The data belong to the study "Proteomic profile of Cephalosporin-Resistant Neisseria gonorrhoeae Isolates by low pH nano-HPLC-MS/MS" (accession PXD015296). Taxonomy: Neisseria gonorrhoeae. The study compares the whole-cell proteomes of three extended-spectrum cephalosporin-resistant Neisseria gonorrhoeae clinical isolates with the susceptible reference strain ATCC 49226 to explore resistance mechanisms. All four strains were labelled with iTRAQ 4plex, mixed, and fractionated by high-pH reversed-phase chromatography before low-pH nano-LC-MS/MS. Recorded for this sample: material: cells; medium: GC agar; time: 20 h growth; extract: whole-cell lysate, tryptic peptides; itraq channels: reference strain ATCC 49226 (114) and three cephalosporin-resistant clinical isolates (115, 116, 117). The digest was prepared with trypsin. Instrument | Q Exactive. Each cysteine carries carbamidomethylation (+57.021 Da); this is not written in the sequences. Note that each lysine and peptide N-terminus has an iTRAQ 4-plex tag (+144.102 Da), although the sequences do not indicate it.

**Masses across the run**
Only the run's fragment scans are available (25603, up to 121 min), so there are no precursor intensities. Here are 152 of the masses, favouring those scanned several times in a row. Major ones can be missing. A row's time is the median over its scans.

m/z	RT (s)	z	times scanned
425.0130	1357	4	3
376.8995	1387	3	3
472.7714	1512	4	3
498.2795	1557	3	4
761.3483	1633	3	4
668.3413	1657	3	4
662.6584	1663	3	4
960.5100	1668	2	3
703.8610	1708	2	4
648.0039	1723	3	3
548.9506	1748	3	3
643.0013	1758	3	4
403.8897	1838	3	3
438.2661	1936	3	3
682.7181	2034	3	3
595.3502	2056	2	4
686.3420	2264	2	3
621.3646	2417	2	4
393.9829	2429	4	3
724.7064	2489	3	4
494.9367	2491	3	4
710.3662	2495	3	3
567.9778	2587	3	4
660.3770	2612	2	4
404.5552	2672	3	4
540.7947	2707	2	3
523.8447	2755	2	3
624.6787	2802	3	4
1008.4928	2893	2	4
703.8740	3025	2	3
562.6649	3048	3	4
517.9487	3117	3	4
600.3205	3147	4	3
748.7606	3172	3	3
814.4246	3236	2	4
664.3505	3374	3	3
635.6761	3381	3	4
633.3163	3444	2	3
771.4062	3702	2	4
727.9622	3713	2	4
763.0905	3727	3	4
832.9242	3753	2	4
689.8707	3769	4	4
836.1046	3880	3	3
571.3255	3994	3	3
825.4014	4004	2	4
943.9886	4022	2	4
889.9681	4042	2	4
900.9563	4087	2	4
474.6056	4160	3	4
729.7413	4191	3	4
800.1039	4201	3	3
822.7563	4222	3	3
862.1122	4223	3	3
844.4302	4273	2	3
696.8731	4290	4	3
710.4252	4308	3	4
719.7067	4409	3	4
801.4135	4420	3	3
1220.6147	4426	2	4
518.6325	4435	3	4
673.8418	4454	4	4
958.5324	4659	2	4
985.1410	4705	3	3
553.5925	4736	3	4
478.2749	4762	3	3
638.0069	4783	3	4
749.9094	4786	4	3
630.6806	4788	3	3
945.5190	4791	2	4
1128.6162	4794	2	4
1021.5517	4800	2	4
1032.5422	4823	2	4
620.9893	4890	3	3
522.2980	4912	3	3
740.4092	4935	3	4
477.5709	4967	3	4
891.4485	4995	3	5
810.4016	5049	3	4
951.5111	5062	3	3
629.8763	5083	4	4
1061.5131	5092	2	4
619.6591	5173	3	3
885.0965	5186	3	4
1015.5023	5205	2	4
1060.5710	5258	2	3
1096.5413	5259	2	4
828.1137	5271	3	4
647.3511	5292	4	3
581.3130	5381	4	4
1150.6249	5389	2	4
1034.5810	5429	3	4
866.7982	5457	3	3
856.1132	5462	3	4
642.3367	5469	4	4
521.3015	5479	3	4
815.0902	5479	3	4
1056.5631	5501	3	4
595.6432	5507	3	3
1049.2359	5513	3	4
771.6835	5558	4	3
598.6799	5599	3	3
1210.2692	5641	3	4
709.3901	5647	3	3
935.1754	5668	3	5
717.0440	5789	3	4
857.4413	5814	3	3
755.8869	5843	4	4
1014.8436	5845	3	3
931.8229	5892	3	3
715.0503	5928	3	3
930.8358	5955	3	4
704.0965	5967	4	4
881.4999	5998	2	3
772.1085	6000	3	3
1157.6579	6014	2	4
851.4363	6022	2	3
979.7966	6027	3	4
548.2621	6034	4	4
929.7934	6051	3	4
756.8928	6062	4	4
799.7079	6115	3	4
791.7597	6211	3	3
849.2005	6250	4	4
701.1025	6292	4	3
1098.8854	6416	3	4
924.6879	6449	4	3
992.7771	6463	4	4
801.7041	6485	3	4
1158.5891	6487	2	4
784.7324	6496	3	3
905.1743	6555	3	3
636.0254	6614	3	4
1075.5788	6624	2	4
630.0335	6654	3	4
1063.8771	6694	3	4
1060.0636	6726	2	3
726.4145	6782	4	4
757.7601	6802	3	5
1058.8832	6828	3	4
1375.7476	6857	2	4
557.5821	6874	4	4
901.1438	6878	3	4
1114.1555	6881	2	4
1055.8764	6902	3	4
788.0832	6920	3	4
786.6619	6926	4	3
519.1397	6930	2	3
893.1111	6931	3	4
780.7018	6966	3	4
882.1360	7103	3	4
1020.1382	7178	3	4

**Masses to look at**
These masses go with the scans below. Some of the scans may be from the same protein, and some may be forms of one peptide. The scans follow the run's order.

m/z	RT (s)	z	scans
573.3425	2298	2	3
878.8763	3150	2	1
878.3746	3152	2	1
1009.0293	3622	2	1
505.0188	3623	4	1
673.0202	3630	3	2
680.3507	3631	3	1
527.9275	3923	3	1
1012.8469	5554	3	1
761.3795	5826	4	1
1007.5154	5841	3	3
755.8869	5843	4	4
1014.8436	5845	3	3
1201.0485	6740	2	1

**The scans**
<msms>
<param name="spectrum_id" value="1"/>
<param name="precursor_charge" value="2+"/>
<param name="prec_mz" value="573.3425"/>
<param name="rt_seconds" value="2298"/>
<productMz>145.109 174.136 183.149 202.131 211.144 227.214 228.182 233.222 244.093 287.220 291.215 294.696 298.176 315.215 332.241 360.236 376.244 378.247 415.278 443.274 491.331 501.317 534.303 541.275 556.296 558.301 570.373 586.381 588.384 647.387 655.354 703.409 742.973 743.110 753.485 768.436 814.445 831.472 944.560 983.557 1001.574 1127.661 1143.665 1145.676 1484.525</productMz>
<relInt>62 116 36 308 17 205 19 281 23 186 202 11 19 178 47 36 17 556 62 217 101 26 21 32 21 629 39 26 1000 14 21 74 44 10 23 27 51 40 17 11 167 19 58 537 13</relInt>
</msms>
Assigned peaks: 291.215 (y1) | 378.247 (y2) | 491.331 (y3) | 588.384 (y4) | 294.696 (y4(2+)) | 703.409 (y5) | 831.472 (y6) | 944.560 (y7) | 202.131 (b1) | 315.215 (b2) | 443.274 (b3) | 558.301 (b4) | 655.354 (b5) | 768.436 (b6) | 360.236 (y2-18) | 570.373 (y4-18) | 814.445 (y6-17) | 541.275 (b4-17) | 174.136 (a1) | 287.220 (a2) | 415.278 (a3) | 1145.676 (precursor) | 183.149 (internal-PI-28) | 211.144 (internal-PI) | 244.093 (internal-QD) | 298.176 (internal-PIS) | 145.109 (intact tag)
Rank 1: GIQDPISK
Posterior probability: 99%
Other possibilities: none in contention

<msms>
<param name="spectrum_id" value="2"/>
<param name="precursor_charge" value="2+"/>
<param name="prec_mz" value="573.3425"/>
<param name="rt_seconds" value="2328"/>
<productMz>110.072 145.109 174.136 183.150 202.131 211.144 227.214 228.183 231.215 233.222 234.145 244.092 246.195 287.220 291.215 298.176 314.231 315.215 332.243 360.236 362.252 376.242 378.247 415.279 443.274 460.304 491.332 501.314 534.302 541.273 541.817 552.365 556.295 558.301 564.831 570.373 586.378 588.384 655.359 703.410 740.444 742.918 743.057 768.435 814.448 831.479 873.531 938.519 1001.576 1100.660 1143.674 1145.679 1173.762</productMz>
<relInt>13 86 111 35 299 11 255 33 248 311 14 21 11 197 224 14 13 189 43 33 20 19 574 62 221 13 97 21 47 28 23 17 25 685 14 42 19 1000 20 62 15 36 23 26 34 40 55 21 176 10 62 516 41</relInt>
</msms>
Same precursor as scan 1. Shared peaks include scan 1's b4, b5, b6, y1, y2, y3, y4 and y5.
Assigned peaks: 291.215 (y1) | 378.247 (y2) | 491.332 (y3) | 588.384 (y4) | 703.410 (y5) | 202.131 (b1) | 315.215 (b2) | 443.274 (b3) | 558.301 (b4) | 655.359 (b5) | 768.435 (b6) | 360.236 (y2-18) | 570.373 (y4-18) | 814.448 (y6-17) | 541.273 (b4-17) | 174.136 (a1) | 287.220 (a2) | 415.279 (a3) | 740.444 (a6) | 564.831 (precursor-17(2+)) | 1145.679 (precursor) | 183.150 (internal-PI-28) | 211.144 (internal-PI) | 244.092 (internal-QD) | 298.176 (internal-PIS) | 145.109 (intact tag)
Rank 1: GIQDPISK
Posterior probability: 99%
Other possibilities: none in contention

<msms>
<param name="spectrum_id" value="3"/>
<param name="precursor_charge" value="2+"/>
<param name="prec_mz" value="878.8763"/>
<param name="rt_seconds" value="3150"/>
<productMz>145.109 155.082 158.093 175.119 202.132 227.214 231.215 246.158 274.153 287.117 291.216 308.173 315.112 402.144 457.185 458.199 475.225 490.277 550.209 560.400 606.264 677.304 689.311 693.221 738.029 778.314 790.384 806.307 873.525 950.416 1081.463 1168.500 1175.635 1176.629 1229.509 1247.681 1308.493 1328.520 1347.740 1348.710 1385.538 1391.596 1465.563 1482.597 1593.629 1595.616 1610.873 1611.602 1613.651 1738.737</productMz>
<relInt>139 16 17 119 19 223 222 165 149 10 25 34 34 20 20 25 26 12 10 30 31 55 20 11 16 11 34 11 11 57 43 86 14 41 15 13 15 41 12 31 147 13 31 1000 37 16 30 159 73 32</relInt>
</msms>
Assigned peaks: 175.119 (y1) | 475.225 (y4) | 606.264 (y5) | 677.304 (y6) | 790.384 (y7) | 950.416 (y8) | 1081.463 (y9) | 1168.500 (y10) | 1328.520 (y11) | 1385.538 (y12) | 1482.597 (y13) | 274.153 (b1) | 158.093 (y1-17) | 458.199 (y4-17) | 1465.563 (y13-17) | 246.158 (a1) | 155.082 (internal-PG) | 315.112 (internal-PGC) | 402.144 (internal-PGCS) | 145.109 (intact tag)
Rank 1: EPGCSMCLAMNADR via the M+1 peak
Posterior probability: 99%
Other possibilities: none in contention

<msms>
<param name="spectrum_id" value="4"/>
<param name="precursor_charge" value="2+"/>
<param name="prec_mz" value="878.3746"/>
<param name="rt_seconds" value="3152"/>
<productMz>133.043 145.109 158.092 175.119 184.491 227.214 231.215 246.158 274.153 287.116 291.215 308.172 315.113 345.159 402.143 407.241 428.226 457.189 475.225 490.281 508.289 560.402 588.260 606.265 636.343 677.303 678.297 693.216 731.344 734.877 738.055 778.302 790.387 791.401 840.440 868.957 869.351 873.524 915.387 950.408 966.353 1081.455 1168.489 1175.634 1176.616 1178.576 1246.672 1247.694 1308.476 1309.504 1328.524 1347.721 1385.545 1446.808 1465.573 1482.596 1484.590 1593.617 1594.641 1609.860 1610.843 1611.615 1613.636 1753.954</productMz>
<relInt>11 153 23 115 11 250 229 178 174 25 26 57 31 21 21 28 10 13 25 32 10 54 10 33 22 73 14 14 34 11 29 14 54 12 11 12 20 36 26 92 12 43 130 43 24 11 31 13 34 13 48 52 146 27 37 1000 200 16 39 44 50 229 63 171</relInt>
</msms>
Assigned peaks: 175.119 (y1) | 475.225 (y4) | 606.265 (y5) | 677.303 (y6) | 790.387 (y7) | 950.408 (y8) | 1081.455 (y9) | 1168.489 (y10) | 1328.524 (y11) | 1385.545 (y12) | 1482.596 (y13) | 274.153 (b1) | 428.226 (b3) | 588.260 (b4) | 966.353 (b7) | 158.092 (y1-17) | 1465.573 (y13-17) | 246.158 (a1) | 315.113 (internal-PGC) | 345.159 (internal-CLA) | 402.143 (internal-PGCS) | 693.216 (internal-PGCSMC) | 133.043 (imm. C(cam)) | 145.109 (intact tag)
Rank 1: EPGCSMCLAMNADR
Posterior probability: 99%
Other possibilities: none in contention

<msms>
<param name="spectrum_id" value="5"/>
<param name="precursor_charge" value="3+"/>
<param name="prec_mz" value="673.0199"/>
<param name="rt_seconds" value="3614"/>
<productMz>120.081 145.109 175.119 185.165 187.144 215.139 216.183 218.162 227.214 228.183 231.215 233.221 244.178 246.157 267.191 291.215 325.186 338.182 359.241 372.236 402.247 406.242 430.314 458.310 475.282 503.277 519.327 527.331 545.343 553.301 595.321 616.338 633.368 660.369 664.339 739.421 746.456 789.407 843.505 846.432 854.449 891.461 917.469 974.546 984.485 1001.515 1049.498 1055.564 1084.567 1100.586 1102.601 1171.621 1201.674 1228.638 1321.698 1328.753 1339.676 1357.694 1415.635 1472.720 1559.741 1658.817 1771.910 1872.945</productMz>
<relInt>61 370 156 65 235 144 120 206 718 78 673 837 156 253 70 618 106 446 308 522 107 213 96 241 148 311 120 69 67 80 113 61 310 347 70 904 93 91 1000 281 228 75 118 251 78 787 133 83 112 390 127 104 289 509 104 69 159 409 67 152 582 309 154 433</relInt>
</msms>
Assigned peaks: 175.119 (y1) | 338.182 (y2) | 739.421 (y4) | 854.449 (y5) | 1001.515 (y6) | 1100.586 (y7) | 1171.621 (y8) | 1228.638 (y9) | 1357.694 (y10) | 1472.720 (y11) | 1559.741 (y12) | 1658.817 (y13) | 1771.910 (y14) | 246.157 (b1) | 359.241 (b2) | 458.310 (b3) | 545.343 (b4) | 660.369 (b5) | 789.407 (b6) | 846.432 (b7) | 917.469 (b8) | 984.485 (y6-17) | 1339.676 (y10-18) | 527.331 (b4-18) | 218.162 (a1) | 430.314 (a3) | 402.247 (internal-KE) | 664.339 (internal-FDKE) | 120.081 (imm. F) | 145.109 (intact tag)
Rank 1: TLVSDEGAVFDKEYR
Posterior probability: 99%
Other possibilities: none in contention
Probable second peptide in the scan: VQMPINLDK (2+), giving 291.215 (y1) | 372.236 (b2) | 406.242 (y2) | 503.277 (b3) | 519.327 (y3) | 633.368 (y4) | 746.456 (y5) | 843.505 (y6) | 974.546 (y7) | 1055.564 (b8) | 1102.601 (y8)

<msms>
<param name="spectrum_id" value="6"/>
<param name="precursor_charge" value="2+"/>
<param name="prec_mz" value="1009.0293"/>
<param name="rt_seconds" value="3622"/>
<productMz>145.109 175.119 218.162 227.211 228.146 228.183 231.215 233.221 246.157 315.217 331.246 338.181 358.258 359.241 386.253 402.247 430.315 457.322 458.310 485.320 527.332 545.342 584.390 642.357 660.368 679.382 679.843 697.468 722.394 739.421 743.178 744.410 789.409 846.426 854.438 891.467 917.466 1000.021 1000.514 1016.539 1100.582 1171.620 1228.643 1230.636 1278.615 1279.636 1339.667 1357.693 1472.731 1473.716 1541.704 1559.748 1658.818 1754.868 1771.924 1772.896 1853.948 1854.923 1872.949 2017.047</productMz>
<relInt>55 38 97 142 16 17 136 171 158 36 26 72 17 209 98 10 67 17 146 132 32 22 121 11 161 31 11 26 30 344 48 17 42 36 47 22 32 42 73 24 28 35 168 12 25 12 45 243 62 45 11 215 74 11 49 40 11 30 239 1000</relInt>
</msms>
Same neutral mass as scan 5, in a different charge state and at about the same time. The peaks in common include that scan's y5, y7, y8, y9, y10, y11, y12 and y13.
Assigned peaks: 175.119 (y1) | 338.181 (y2) | 739.421 (y4) | 854.438 (y5) | 1100.582 (y7) | 1171.620 (y8) | 1228.643 (y9) | 1357.693 (y10) | 1472.731 (y11) | 1559.748 (y12) | 1658.818 (y13) | 246.157 (b1) | 359.241 (b2) | 458.310 (b3) | 545.342 (b4) | 660.368 (b5) | 789.409 (b6) | 846.426 (b7) | 917.466 (b8) | 1016.539 (b9) | 1278.615 (b11) | 722.394 (y4-17) | 1339.667 (y10-18) | 1754.868 (y14-17) | 527.332 (b4-18) | 642.357 (b5-18) | 218.162 (a1) | 331.246 (a2) | 430.315 (a3) | 1000.021 (precursor-18(2+)) | 1000.514 (precursor-17(2+)) | 2017.047 (precursor) | 402.247 (internal-KE) | 145.109 (intact tag)
Rank 1: TLVSDEGAVFDKEYR
Posterior probability: 99%
Other possibilities: none in contention

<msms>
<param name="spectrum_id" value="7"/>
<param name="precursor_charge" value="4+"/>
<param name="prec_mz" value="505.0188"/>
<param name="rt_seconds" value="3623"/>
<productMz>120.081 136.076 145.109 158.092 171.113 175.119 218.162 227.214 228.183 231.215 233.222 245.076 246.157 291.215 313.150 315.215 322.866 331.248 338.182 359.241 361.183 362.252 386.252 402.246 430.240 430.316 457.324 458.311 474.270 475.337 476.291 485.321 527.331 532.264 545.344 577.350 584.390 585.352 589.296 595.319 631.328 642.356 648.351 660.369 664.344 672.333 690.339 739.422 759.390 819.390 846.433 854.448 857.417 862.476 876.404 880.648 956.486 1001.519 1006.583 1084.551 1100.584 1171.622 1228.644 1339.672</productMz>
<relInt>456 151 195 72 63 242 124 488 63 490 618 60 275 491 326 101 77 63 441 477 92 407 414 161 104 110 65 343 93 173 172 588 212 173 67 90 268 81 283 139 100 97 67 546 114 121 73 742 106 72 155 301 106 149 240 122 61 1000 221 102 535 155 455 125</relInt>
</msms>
The same neutral mass as scan 6, at another charge and at about the same time. The peaks in common include scan 6's b7, y1, y2, y4, y5, y7, y8 and y9.
Assigned peaks: 175.119 (y1) | 338.182 (y2) | 739.422 (y4) | 854.448 (y5) | 1001.519 (y6) | 1100.584 (y7) | 1171.622 (y8) | 1228.644 (y9) | 246.157 (b1) | 359.241 (b2) | 458.311 (b3) | 545.344 (b4) | 660.369 (b5) | 846.433 (b7) | 158.092 (y1-17) | 1339.672 (y10-18) | 527.331 (b4-18) | 642.356 (b5-18) | 218.162 (a1) | 331.248 (a2) | 430.316 (a3) | 171.113 (internal-AV) | 245.076 (internal-DE) | 402.246 (internal-KE) | 664.344 (internal-FDKE) | 120.081 (imm. F) | 136.076 (imm. Y) | 145.109 (intact tag)
Rank 1: TLVSDEGAVFDKEYR
Posterior probability: 99%
Other possibilities: none in contention

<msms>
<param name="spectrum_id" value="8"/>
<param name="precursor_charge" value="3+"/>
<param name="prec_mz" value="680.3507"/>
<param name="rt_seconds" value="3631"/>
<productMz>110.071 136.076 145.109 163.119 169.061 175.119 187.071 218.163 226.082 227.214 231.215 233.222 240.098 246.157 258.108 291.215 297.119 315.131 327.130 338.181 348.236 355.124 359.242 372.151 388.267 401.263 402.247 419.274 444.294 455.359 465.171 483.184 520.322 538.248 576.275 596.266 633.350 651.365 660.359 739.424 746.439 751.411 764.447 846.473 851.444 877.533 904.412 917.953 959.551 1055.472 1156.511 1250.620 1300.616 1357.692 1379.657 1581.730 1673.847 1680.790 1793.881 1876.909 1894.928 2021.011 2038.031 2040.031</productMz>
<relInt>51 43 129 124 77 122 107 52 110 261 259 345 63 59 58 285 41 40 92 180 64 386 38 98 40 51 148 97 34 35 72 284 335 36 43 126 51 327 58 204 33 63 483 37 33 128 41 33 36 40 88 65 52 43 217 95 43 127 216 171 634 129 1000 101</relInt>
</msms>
Relative to scan 7, the neutral mass is about 21.98 Da heavier. Recurring here: that scan's b1, b2, y1, y2 and y4.
Assigned peaks: 175.119 (y1) | 338.181 (y2) | 739.424 (y4) | 1379.657 (y10) | 1581.730 (y12) | 1680.790 (y13) | 1793.881 (y14) | 246.157 (b1) | 359.242 (b2) | 1300.616 (b11) | 218.163 (a1) | 136.076 (imm. Y) | 145.109 (intact tag)
Rank 1: TLVSDEGAVFDKEYR, carrying a sodium ion in place of a proton (+21.982 Da) at an undetermined site
Posterior probability: 90%
Other possibilities: none in contention

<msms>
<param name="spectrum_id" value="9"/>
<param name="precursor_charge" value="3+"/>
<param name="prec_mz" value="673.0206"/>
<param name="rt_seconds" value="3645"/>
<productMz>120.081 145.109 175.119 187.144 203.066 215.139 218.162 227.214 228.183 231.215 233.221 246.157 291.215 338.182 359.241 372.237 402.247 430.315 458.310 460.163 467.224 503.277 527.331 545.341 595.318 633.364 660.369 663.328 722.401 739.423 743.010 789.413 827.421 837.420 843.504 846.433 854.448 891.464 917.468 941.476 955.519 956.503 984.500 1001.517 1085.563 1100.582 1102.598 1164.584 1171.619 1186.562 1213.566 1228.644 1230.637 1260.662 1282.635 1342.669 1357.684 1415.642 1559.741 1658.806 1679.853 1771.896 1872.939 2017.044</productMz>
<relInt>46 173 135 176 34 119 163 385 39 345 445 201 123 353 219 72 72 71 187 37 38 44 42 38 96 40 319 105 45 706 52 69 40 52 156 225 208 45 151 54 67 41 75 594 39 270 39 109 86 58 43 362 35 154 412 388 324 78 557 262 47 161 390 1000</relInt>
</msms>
The same precursor as scan 5. Shared peaks include that scan's y6, y7, y8, y9, y10, y12, y13 and y14.
Assigned peaks: 175.119 (y1) | 338.182 (y2) | 467.224 (y3) | 739.423 (y4) | 854.448 (y5) | 1001.517 (y6) | 1100.582 (y7) | 1171.619 (y8) | 1228.644 (y9) | 1357.684 (y10) | 1559.741 (y12) | 1658.806 (y13) | 1771.896 (y14) | 246.157 (b1) | 359.241 (b2) | 458.310 (b3) | 545.341 (b4) | 660.369 (b5) | 789.413 (b6) | 846.433 (b7) | 917.468 (b8) | 722.401 (y4-17) | 837.420 (y5-17) | 527.331 (b4-18) | 218.162 (a1) | 430.315 (a3) | 2017.044 (precursor) | 203.066 (internal-SD) | 402.247 (internal-KE) | 120.081 (imm. F) | 145.109 (intact tag)
Rank 1: TLVSDEGAVFDKEYR
Posterior probability: 99%
Other possibilities: none in contention

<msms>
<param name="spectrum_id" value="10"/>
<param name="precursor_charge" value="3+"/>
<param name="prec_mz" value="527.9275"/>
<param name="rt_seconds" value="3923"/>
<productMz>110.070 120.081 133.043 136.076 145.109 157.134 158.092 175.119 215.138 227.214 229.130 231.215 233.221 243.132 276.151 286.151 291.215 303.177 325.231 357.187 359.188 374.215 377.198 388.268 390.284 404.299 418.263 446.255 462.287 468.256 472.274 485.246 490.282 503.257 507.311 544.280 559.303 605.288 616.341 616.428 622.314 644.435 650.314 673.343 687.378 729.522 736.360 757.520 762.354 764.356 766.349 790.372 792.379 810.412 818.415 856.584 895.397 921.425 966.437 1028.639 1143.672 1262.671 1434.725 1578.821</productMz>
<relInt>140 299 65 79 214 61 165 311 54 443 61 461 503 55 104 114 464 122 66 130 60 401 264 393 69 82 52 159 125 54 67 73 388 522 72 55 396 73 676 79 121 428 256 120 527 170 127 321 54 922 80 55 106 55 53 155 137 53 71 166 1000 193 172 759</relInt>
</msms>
Assigned peaks: 175.119 (y1) | 303.177 (y3) | 374.215 (y4) | 503.257 (y5) | 616.341 (y6) | 687.378 (y7) | 818.415 (y8) | 276.151 (b1) | 377.198 (b2) | 490.282 (b3) | 650.314 (b4) | 764.356 (b5) | 895.397 (b6) | 966.437 (b7) | 158.092 (y1-17) | 229.130 (y2-17) | 286.151 (y3-17) | 357.187 (y4-17) | 485.246 (y5-18) | 359.188 (b2-18) | 472.274 (b3-18) | 462.287 (a3) | 622.314 (a4) | 736.360 (a5) | 133.043 (imm. C(cam)) | 145.109 (intact tag)
Rank 1: MTLCNMAIEAGAR
Posterior probability: 99%
Other possibilities: none in contention

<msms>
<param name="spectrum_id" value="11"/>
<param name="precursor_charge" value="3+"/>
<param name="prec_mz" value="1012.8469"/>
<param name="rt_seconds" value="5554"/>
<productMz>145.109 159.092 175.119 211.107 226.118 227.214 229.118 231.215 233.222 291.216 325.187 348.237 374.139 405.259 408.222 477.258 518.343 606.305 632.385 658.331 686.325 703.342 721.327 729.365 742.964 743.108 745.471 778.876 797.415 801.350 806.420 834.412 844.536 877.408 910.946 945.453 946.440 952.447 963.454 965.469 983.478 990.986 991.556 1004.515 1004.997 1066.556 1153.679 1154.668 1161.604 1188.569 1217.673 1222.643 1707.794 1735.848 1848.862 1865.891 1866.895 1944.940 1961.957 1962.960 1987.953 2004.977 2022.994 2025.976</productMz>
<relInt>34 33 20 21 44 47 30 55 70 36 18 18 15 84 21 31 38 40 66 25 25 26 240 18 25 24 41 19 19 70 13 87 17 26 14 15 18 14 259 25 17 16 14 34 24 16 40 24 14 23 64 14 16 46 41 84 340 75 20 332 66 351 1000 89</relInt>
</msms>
Assigned peaks: 291.216 (y1) | 348.237 (y2) | 405.259 (y3) | 518.343 (y4) | 632.385 (y5) | 745.471 (y6) | 844.536 (y7) | 1217.673 (y10) | 477.258 (b3) | 606.305 (b4) | 721.327 (b5) | 834.412 (b6) | 963.454 (b7) | 1188.569 (b9) | 1153.679 (y10-64) | 945.453 (b7-18) | 806.420 (a6) | 325.187 (internal-PQV) | 374.139 (internal-PEM(ox)) | 159.092 (imm. W) | 145.109 (intact tag)
Rank 1: FNAEDIEPQVTWGTSPEM(ox)VLNIGGK
Posterior probability: 99%
Other possibilities: none in contention

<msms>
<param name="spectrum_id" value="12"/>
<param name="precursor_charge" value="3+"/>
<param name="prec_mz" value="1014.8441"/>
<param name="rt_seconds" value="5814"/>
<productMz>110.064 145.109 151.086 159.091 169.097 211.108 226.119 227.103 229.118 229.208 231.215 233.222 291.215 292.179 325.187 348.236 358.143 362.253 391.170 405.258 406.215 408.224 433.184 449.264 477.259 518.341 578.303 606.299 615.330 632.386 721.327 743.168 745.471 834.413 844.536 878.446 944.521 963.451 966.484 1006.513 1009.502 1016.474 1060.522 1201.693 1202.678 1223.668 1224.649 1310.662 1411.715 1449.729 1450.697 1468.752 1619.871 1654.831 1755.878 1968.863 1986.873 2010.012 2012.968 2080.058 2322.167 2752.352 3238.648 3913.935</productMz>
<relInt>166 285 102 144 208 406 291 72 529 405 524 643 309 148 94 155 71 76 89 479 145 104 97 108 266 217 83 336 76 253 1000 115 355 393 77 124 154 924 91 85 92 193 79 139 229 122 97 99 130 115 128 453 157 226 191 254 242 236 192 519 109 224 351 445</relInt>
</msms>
Relative to scan 11, this peptide measures about 5.99 Da heavier. Recurring here: scan 11's b7, y1, y2, y3, y4, y5, y6 and y7. Moved by the same mass: scan 11's y10 to 1223.668.
Assigned peaks: 291.215 (y1) | 348.236 (y2) | 405.258 (y3) | 518.341 (y4) | 632.386 (y5) | 745.471 (y6) | 844.536 (y7) | 1223.668 (y10) | 1411.715 (y12) | 1468.752 (y13) | 1654.831 (y14) | 1755.878 (y15) | 878.446 (y15(2+)) | 2080.058 (y18) | 2322.167 (y20) | 292.179 (b1) | 406.215 (b2) | 477.259 (b3) | 606.299 (b4) | 721.327 (b5) | 834.413 (b6) | 963.451 (b7) | 1060.522 (b8) | 449.264 (a3) | 578.303 (a4) | 226.119 (internal-PQ) | 227.103 (internal-EP) | 229.118 (internal-DI) | 325.187 (internal-PQV) | 159.091 (imm. W) | 145.109 (intact tag)
Rank 1: FNAEDIEPQVTWGTSPEMVLNIGGK, carrying a sodium ion in place of a proton (+21.982 Da) at an undetermined site
Posterior probability: 90%
Other possibilities: none in contention

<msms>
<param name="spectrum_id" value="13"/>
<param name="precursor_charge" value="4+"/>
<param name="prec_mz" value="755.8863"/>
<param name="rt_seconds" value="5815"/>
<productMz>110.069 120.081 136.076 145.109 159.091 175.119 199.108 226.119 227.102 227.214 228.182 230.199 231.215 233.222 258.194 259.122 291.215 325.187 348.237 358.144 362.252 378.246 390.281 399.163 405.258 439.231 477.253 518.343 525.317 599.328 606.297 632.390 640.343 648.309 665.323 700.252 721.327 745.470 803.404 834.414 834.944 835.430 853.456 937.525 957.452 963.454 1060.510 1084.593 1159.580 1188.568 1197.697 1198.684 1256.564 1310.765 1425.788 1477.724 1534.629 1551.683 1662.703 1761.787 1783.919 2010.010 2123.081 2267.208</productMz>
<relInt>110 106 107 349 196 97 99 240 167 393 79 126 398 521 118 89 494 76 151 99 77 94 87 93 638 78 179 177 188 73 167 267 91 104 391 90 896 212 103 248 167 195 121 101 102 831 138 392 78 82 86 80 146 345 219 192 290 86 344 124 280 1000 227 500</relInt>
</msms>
Against scan 11, this peptide measures about 16.00 Da lighter. Shared peaks include that scan's b7, b9, y1, y2, y3, y4, y5 and y6.
Assigned peaks: 291.215 (y1) | 348.237 (y2) | 405.258 (y3) | 518.343 (y4) | 632.390 (y5) | 745.470 (y6) | 477.253 (b3) | 606.297 (b4) | 721.327 (b5) | 834.414 (b6) | 963.454 (b7) | 1060.510 (b8) | 1188.568 (b9) | 325.187 (internal-PQV) | 358.144 (internal-PEM) | 120.081 (imm. F) | 159.091 (imm. W) | 145.109 (intact tag)
Rank 1: FNAEDIEPQVTWGTSPEMVLNIGGK
Posterior probability: 99%
Other possibilities: none in contention

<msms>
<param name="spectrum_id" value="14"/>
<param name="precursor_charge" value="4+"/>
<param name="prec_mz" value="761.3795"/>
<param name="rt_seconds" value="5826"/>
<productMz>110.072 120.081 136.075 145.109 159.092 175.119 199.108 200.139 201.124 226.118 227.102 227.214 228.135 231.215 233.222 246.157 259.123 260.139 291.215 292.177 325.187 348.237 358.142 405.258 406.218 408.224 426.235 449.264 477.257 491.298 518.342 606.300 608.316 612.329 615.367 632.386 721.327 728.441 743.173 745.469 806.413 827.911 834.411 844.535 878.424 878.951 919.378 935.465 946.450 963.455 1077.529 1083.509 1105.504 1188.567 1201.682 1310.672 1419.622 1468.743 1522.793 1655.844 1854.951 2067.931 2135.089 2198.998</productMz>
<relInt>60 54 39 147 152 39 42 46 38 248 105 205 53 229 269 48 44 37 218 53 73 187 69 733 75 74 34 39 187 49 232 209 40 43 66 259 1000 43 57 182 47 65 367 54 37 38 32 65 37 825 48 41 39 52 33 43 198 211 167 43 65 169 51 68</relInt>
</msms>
Same neutral mass as scan 12, at another charge and at about the same time. Recurring here: that scan's y1, y2, y3, y4, y5, y6, y7 and y13.
Assigned peaks: 291.215 (y1) | 348.237 (y2) | 405.258 (y3) | 518.342 (y4) | 632.386 (y5) | 745.469 (y6) | 844.535 (y7) | 612.329 (y10(2+)) | 1468.743 (y13) | 1854.951 (y16) | 292.177 (b1) | 406.218 (b2) | 477.257 (b3) | 606.300 (b4) | 721.327 (b5) | 834.411 (b6) | 963.455 (b7) | 1188.567 (b9) | 2067.931 (b17) | 728.441 (y6-17) | 449.264 (a3) | 806.413 (a6) | 199.108 (internal-EP-28) | 200.139 (internal-QV-28) | 201.124 (internal-VT) | 226.118 (internal-PQ) | 227.102 (internal-EP) | 228.135 (internal-QV) | 325.187 (internal-PQV) | 426.235 (internal-PQVT) | 120.081 (imm. F) | 159.092 (imm. W) | 145.109 (intact tag)
Rank 1: FNAEDIEPQVTWGTSPEMVLNIGGK plus a sodium ion in place of a proton (+21.982 Da), site not determined
Posterior probability: 90%
Other possibilities: none in contention

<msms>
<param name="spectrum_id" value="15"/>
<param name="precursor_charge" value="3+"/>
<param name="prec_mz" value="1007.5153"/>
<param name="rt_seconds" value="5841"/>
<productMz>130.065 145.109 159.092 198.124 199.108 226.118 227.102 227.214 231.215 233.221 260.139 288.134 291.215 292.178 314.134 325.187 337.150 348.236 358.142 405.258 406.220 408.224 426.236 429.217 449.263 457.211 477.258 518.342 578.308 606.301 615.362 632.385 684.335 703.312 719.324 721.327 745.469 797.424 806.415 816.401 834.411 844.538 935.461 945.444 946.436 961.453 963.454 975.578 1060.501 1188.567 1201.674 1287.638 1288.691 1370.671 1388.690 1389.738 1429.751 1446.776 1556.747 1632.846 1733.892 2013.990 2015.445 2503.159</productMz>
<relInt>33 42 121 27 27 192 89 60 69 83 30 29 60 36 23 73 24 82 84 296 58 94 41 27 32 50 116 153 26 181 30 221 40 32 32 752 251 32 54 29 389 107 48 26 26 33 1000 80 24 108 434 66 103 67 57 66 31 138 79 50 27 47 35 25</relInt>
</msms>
Same neutral mass as scan 13, in a different charge state and at about the same time. Recurring here: scan 13's b8, b9, y1, y2, y3, y4, y5 and y6.
Assigned peaks: 291.215 (y1) | 348.236 (y2) | 405.258 (y3) | 518.342 (y4) | 632.385 (y5) | 745.469 (y6) | 844.538 (y7) | 975.578 (y8) | 1201.674 (y10) | 1446.776 (y13) | 1632.846 (y14) | 1733.892 (y15) | 292.178 (b1) | 406.220 (b2) | 477.258 (b3) | 606.301 (b4) | 721.327 (b5) | 834.411 (b6) | 963.454 (b7) | 1060.501 (b8) | 1188.567 (b9) | 1287.638 (b10) | 1388.690 (b11) | 615.362 (y5-17) | 1429.751 (y13-17) | 703.312 (b5-18) | 816.401 (b6-18) | 945.444 (b7-18) | 946.436 (b7-17) | 1370.671 (b11-18) | 1556.747 (b12-18) | 449.263 (a3) | 578.308 (a4) | 806.415 (a6) | 935.461 (a7) | 198.124 (internal-PQ-28) | 199.108 (internal-EP-28) | 226.118 (internal-PQ) | 227.102 (internal-EP) | 260.139 (internal-TW-28) | 288.134 (internal-TW) | 314.134 (internal-SPE) | 325.187 (internal-PQV) | 358.142 (internal-PEM) | 426.236 (internal-PQVT) | 457.211 (internal-PEMV) | 684.335 (internal-PEMVLN) | 159.092 (imm. W) | 145.109 (intact tag)
Rank 1: FNAEDIEPQVTWGTSPEMVLNIGGK
Posterior probability: 99%
Other possibilities: none in contention

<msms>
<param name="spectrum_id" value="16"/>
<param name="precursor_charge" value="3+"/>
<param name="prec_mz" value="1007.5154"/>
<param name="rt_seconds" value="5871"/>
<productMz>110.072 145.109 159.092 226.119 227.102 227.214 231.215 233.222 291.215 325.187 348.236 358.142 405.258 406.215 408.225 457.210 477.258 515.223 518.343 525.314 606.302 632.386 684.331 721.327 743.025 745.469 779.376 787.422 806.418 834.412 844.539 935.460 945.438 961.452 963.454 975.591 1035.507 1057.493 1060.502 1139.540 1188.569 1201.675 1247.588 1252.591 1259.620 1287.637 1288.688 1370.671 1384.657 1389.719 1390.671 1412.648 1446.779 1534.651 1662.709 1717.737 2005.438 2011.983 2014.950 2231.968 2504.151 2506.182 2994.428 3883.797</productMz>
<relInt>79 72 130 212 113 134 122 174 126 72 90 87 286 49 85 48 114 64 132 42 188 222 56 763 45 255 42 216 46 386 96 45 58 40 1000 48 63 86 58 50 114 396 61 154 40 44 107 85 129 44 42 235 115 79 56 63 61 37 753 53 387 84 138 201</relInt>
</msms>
Same precursor as scan 15. Recurring here: scan 15's y2, y3, y4, y5, y6, y7, y10 and y13.
Assigned peaks: 291.215 (y1) | 348.236 (y2) | 405.258 (y3) | 518.343 (y4) | 632.386 (y5) | 745.469 (y6) | 844.539 (y7) | 1201.675 (y10) | 1446.779 (y13) | 477.258 (b3) | 606.302 (b4) | 721.327 (b5) | 834.412 (b6) | 963.454 (b7) | 1060.502 (b8) | 1188.569 (b9) | 1287.637 (b10) | 945.438 (b7-18) | 1370.671 (b11-18) | 806.418 (a6) | 935.460 (a7) | 226.119 (internal-PQ) | 227.102 (internal-EP) | 325.187 (internal-PQV) | 358.142 (internal-PEM) | 457.210 (internal-PEMV) | 159.092 (imm. W) | 145.109 (intact tag)
Rank 1: FNAEDIEPQVTWGTSPEMVLNIGGK
Posterior probability: 99%
Other possibilities: none in contention

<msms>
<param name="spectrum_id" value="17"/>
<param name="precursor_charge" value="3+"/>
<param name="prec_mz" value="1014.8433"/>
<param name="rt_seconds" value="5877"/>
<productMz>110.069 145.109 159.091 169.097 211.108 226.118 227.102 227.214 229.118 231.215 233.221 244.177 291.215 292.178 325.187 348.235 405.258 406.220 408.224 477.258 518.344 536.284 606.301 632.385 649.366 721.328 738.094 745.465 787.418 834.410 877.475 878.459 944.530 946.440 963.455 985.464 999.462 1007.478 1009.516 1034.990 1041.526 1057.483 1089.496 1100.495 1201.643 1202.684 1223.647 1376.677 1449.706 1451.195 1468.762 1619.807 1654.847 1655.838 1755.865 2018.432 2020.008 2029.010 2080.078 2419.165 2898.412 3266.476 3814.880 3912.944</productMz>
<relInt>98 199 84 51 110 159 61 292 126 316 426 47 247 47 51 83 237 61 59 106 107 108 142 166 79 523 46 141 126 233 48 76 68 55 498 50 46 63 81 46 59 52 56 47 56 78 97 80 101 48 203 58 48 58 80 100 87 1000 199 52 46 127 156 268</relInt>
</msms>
Same precursor as scan 12. Recurring here: that scan's y3, y4, y5, y6, y10, y13, y14 and y18.
Assigned peaks: 291.215 (y1) | 348.235 (y2) | 405.258 (y3) | 518.344 (y4) | 632.385 (y5) | 745.465 (y6) | 1223.647 (y10) | 1468.762 (y13) | 1654.847 (y14) | 2080.078 (y18) | 292.178 (b1) | 406.220 (b2) | 477.258 (b3) | 606.301 (b4) | 721.328 (b5) | 834.410 (b6) | 963.455 (b7) | 325.187 (internal-PQV) | 159.091 (imm. W) | 145.109 (intact tag) | 1655.838 (y14 isotope)
Rank 1: FNAEDIEPQVTWGTSPEMVLNIGGK, carrying a sodium ion in place of a proton (+21.982 Da) at an undetermined site
Posterior probability: 90%
Other possibilities: none in contention

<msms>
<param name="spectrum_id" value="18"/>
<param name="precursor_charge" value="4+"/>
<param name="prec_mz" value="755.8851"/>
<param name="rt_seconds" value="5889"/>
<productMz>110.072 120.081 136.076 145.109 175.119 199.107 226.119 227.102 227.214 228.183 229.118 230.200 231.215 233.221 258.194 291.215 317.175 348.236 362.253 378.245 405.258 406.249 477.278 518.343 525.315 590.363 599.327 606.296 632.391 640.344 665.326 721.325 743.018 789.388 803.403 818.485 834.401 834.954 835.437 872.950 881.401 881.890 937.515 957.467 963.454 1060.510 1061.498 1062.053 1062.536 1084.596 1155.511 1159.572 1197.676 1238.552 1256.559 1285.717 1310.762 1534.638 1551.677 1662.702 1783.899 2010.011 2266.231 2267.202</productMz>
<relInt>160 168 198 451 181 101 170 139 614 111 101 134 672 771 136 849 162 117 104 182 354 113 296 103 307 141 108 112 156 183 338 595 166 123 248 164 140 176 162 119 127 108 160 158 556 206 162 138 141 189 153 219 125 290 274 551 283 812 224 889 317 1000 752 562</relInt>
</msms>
The same precursor as scan 13. Recurring here: that scan's b6, b7, b8, y1, y2, y3, y4 and y5.
Assigned peaks: 291.215 (y1) | 348.236 (y2) | 405.258 (y3) | 518.343 (y4) | 632.391 (y5) | 606.296 (b4) | 721.325 (b5) | 834.401 (b6) | 963.454 (b7) | 1060.510 (b8) | 120.081 (imm. F) | 145.109 (intact tag)
Rank 1: FNAEDIEPQVTWGTSPEMVLNIGGK
Posterior probability: 90%
Other possibilities: none in contention

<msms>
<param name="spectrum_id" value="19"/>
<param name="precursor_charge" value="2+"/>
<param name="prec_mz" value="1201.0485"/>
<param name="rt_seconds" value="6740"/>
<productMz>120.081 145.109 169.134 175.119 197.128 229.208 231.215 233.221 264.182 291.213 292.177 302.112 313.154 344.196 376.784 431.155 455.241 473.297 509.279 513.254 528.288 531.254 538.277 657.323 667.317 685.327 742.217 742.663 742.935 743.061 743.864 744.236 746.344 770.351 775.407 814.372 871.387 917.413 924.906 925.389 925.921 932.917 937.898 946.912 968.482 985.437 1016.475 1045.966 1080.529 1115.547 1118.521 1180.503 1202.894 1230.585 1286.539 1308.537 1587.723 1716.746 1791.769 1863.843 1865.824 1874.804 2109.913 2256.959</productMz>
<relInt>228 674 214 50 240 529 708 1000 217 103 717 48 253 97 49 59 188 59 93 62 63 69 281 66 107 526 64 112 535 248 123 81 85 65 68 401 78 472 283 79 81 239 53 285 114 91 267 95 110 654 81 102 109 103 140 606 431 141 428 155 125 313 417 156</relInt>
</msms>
Assigned peaks: none
Rank 1: no confident match

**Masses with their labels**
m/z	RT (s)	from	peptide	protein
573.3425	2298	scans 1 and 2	GIQDPISK	leuC
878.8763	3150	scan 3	EPGCSMCLAMNADR via the M+1 peak	leuC
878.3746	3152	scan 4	EPGCSMCLAMNADR	leuC
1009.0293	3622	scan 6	TLVSDEGAVFDKEYR	leuC
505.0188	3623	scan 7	TLVSDEGAVFDKEYR	leuC
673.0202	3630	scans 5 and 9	TLVSDEGAVFDKEYR	leuC
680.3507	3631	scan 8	TLVSDEGAVFDKEYR with a sodium ion in place of a proton (+21.982 Da) (unlocalised)	leuC
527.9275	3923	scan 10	MTLCNMAIEAGAR	leuC
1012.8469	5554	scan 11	FNAEDIEPQVTWGTSPEM(ox)VLNIGGK	leuC
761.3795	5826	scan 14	FNAEDIEPQVTWGTSPEMVLNIGGK + a sodium ion in place of a proton (+21.982 Da) (site open)	leuC
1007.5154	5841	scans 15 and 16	FNAEDIEPQVTWGTSPEMVLNIGGK	leuC
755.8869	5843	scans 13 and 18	FNAEDIEPQVTWGTSPEMVLNIGGK	leuC
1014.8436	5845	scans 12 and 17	FNAEDIEPQVTWGTSPEMVLNIGGK + a sodium ion in place of a proton (+21.982 Da) (site open)	leuC
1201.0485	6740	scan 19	unknown	-

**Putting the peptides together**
- Scans 1, 2, 3, 4, 5, 6, 7, 8, 9, 10, 11, 12, 13, 14, 15, 16, 17 and 18: 5 peptides of 3-isopropylmalate dehydratase large subunit (leuC, Q5F8T1). These scans cover residues 74-81, 219-231, 266-305 and 407-420 of its 469 residues.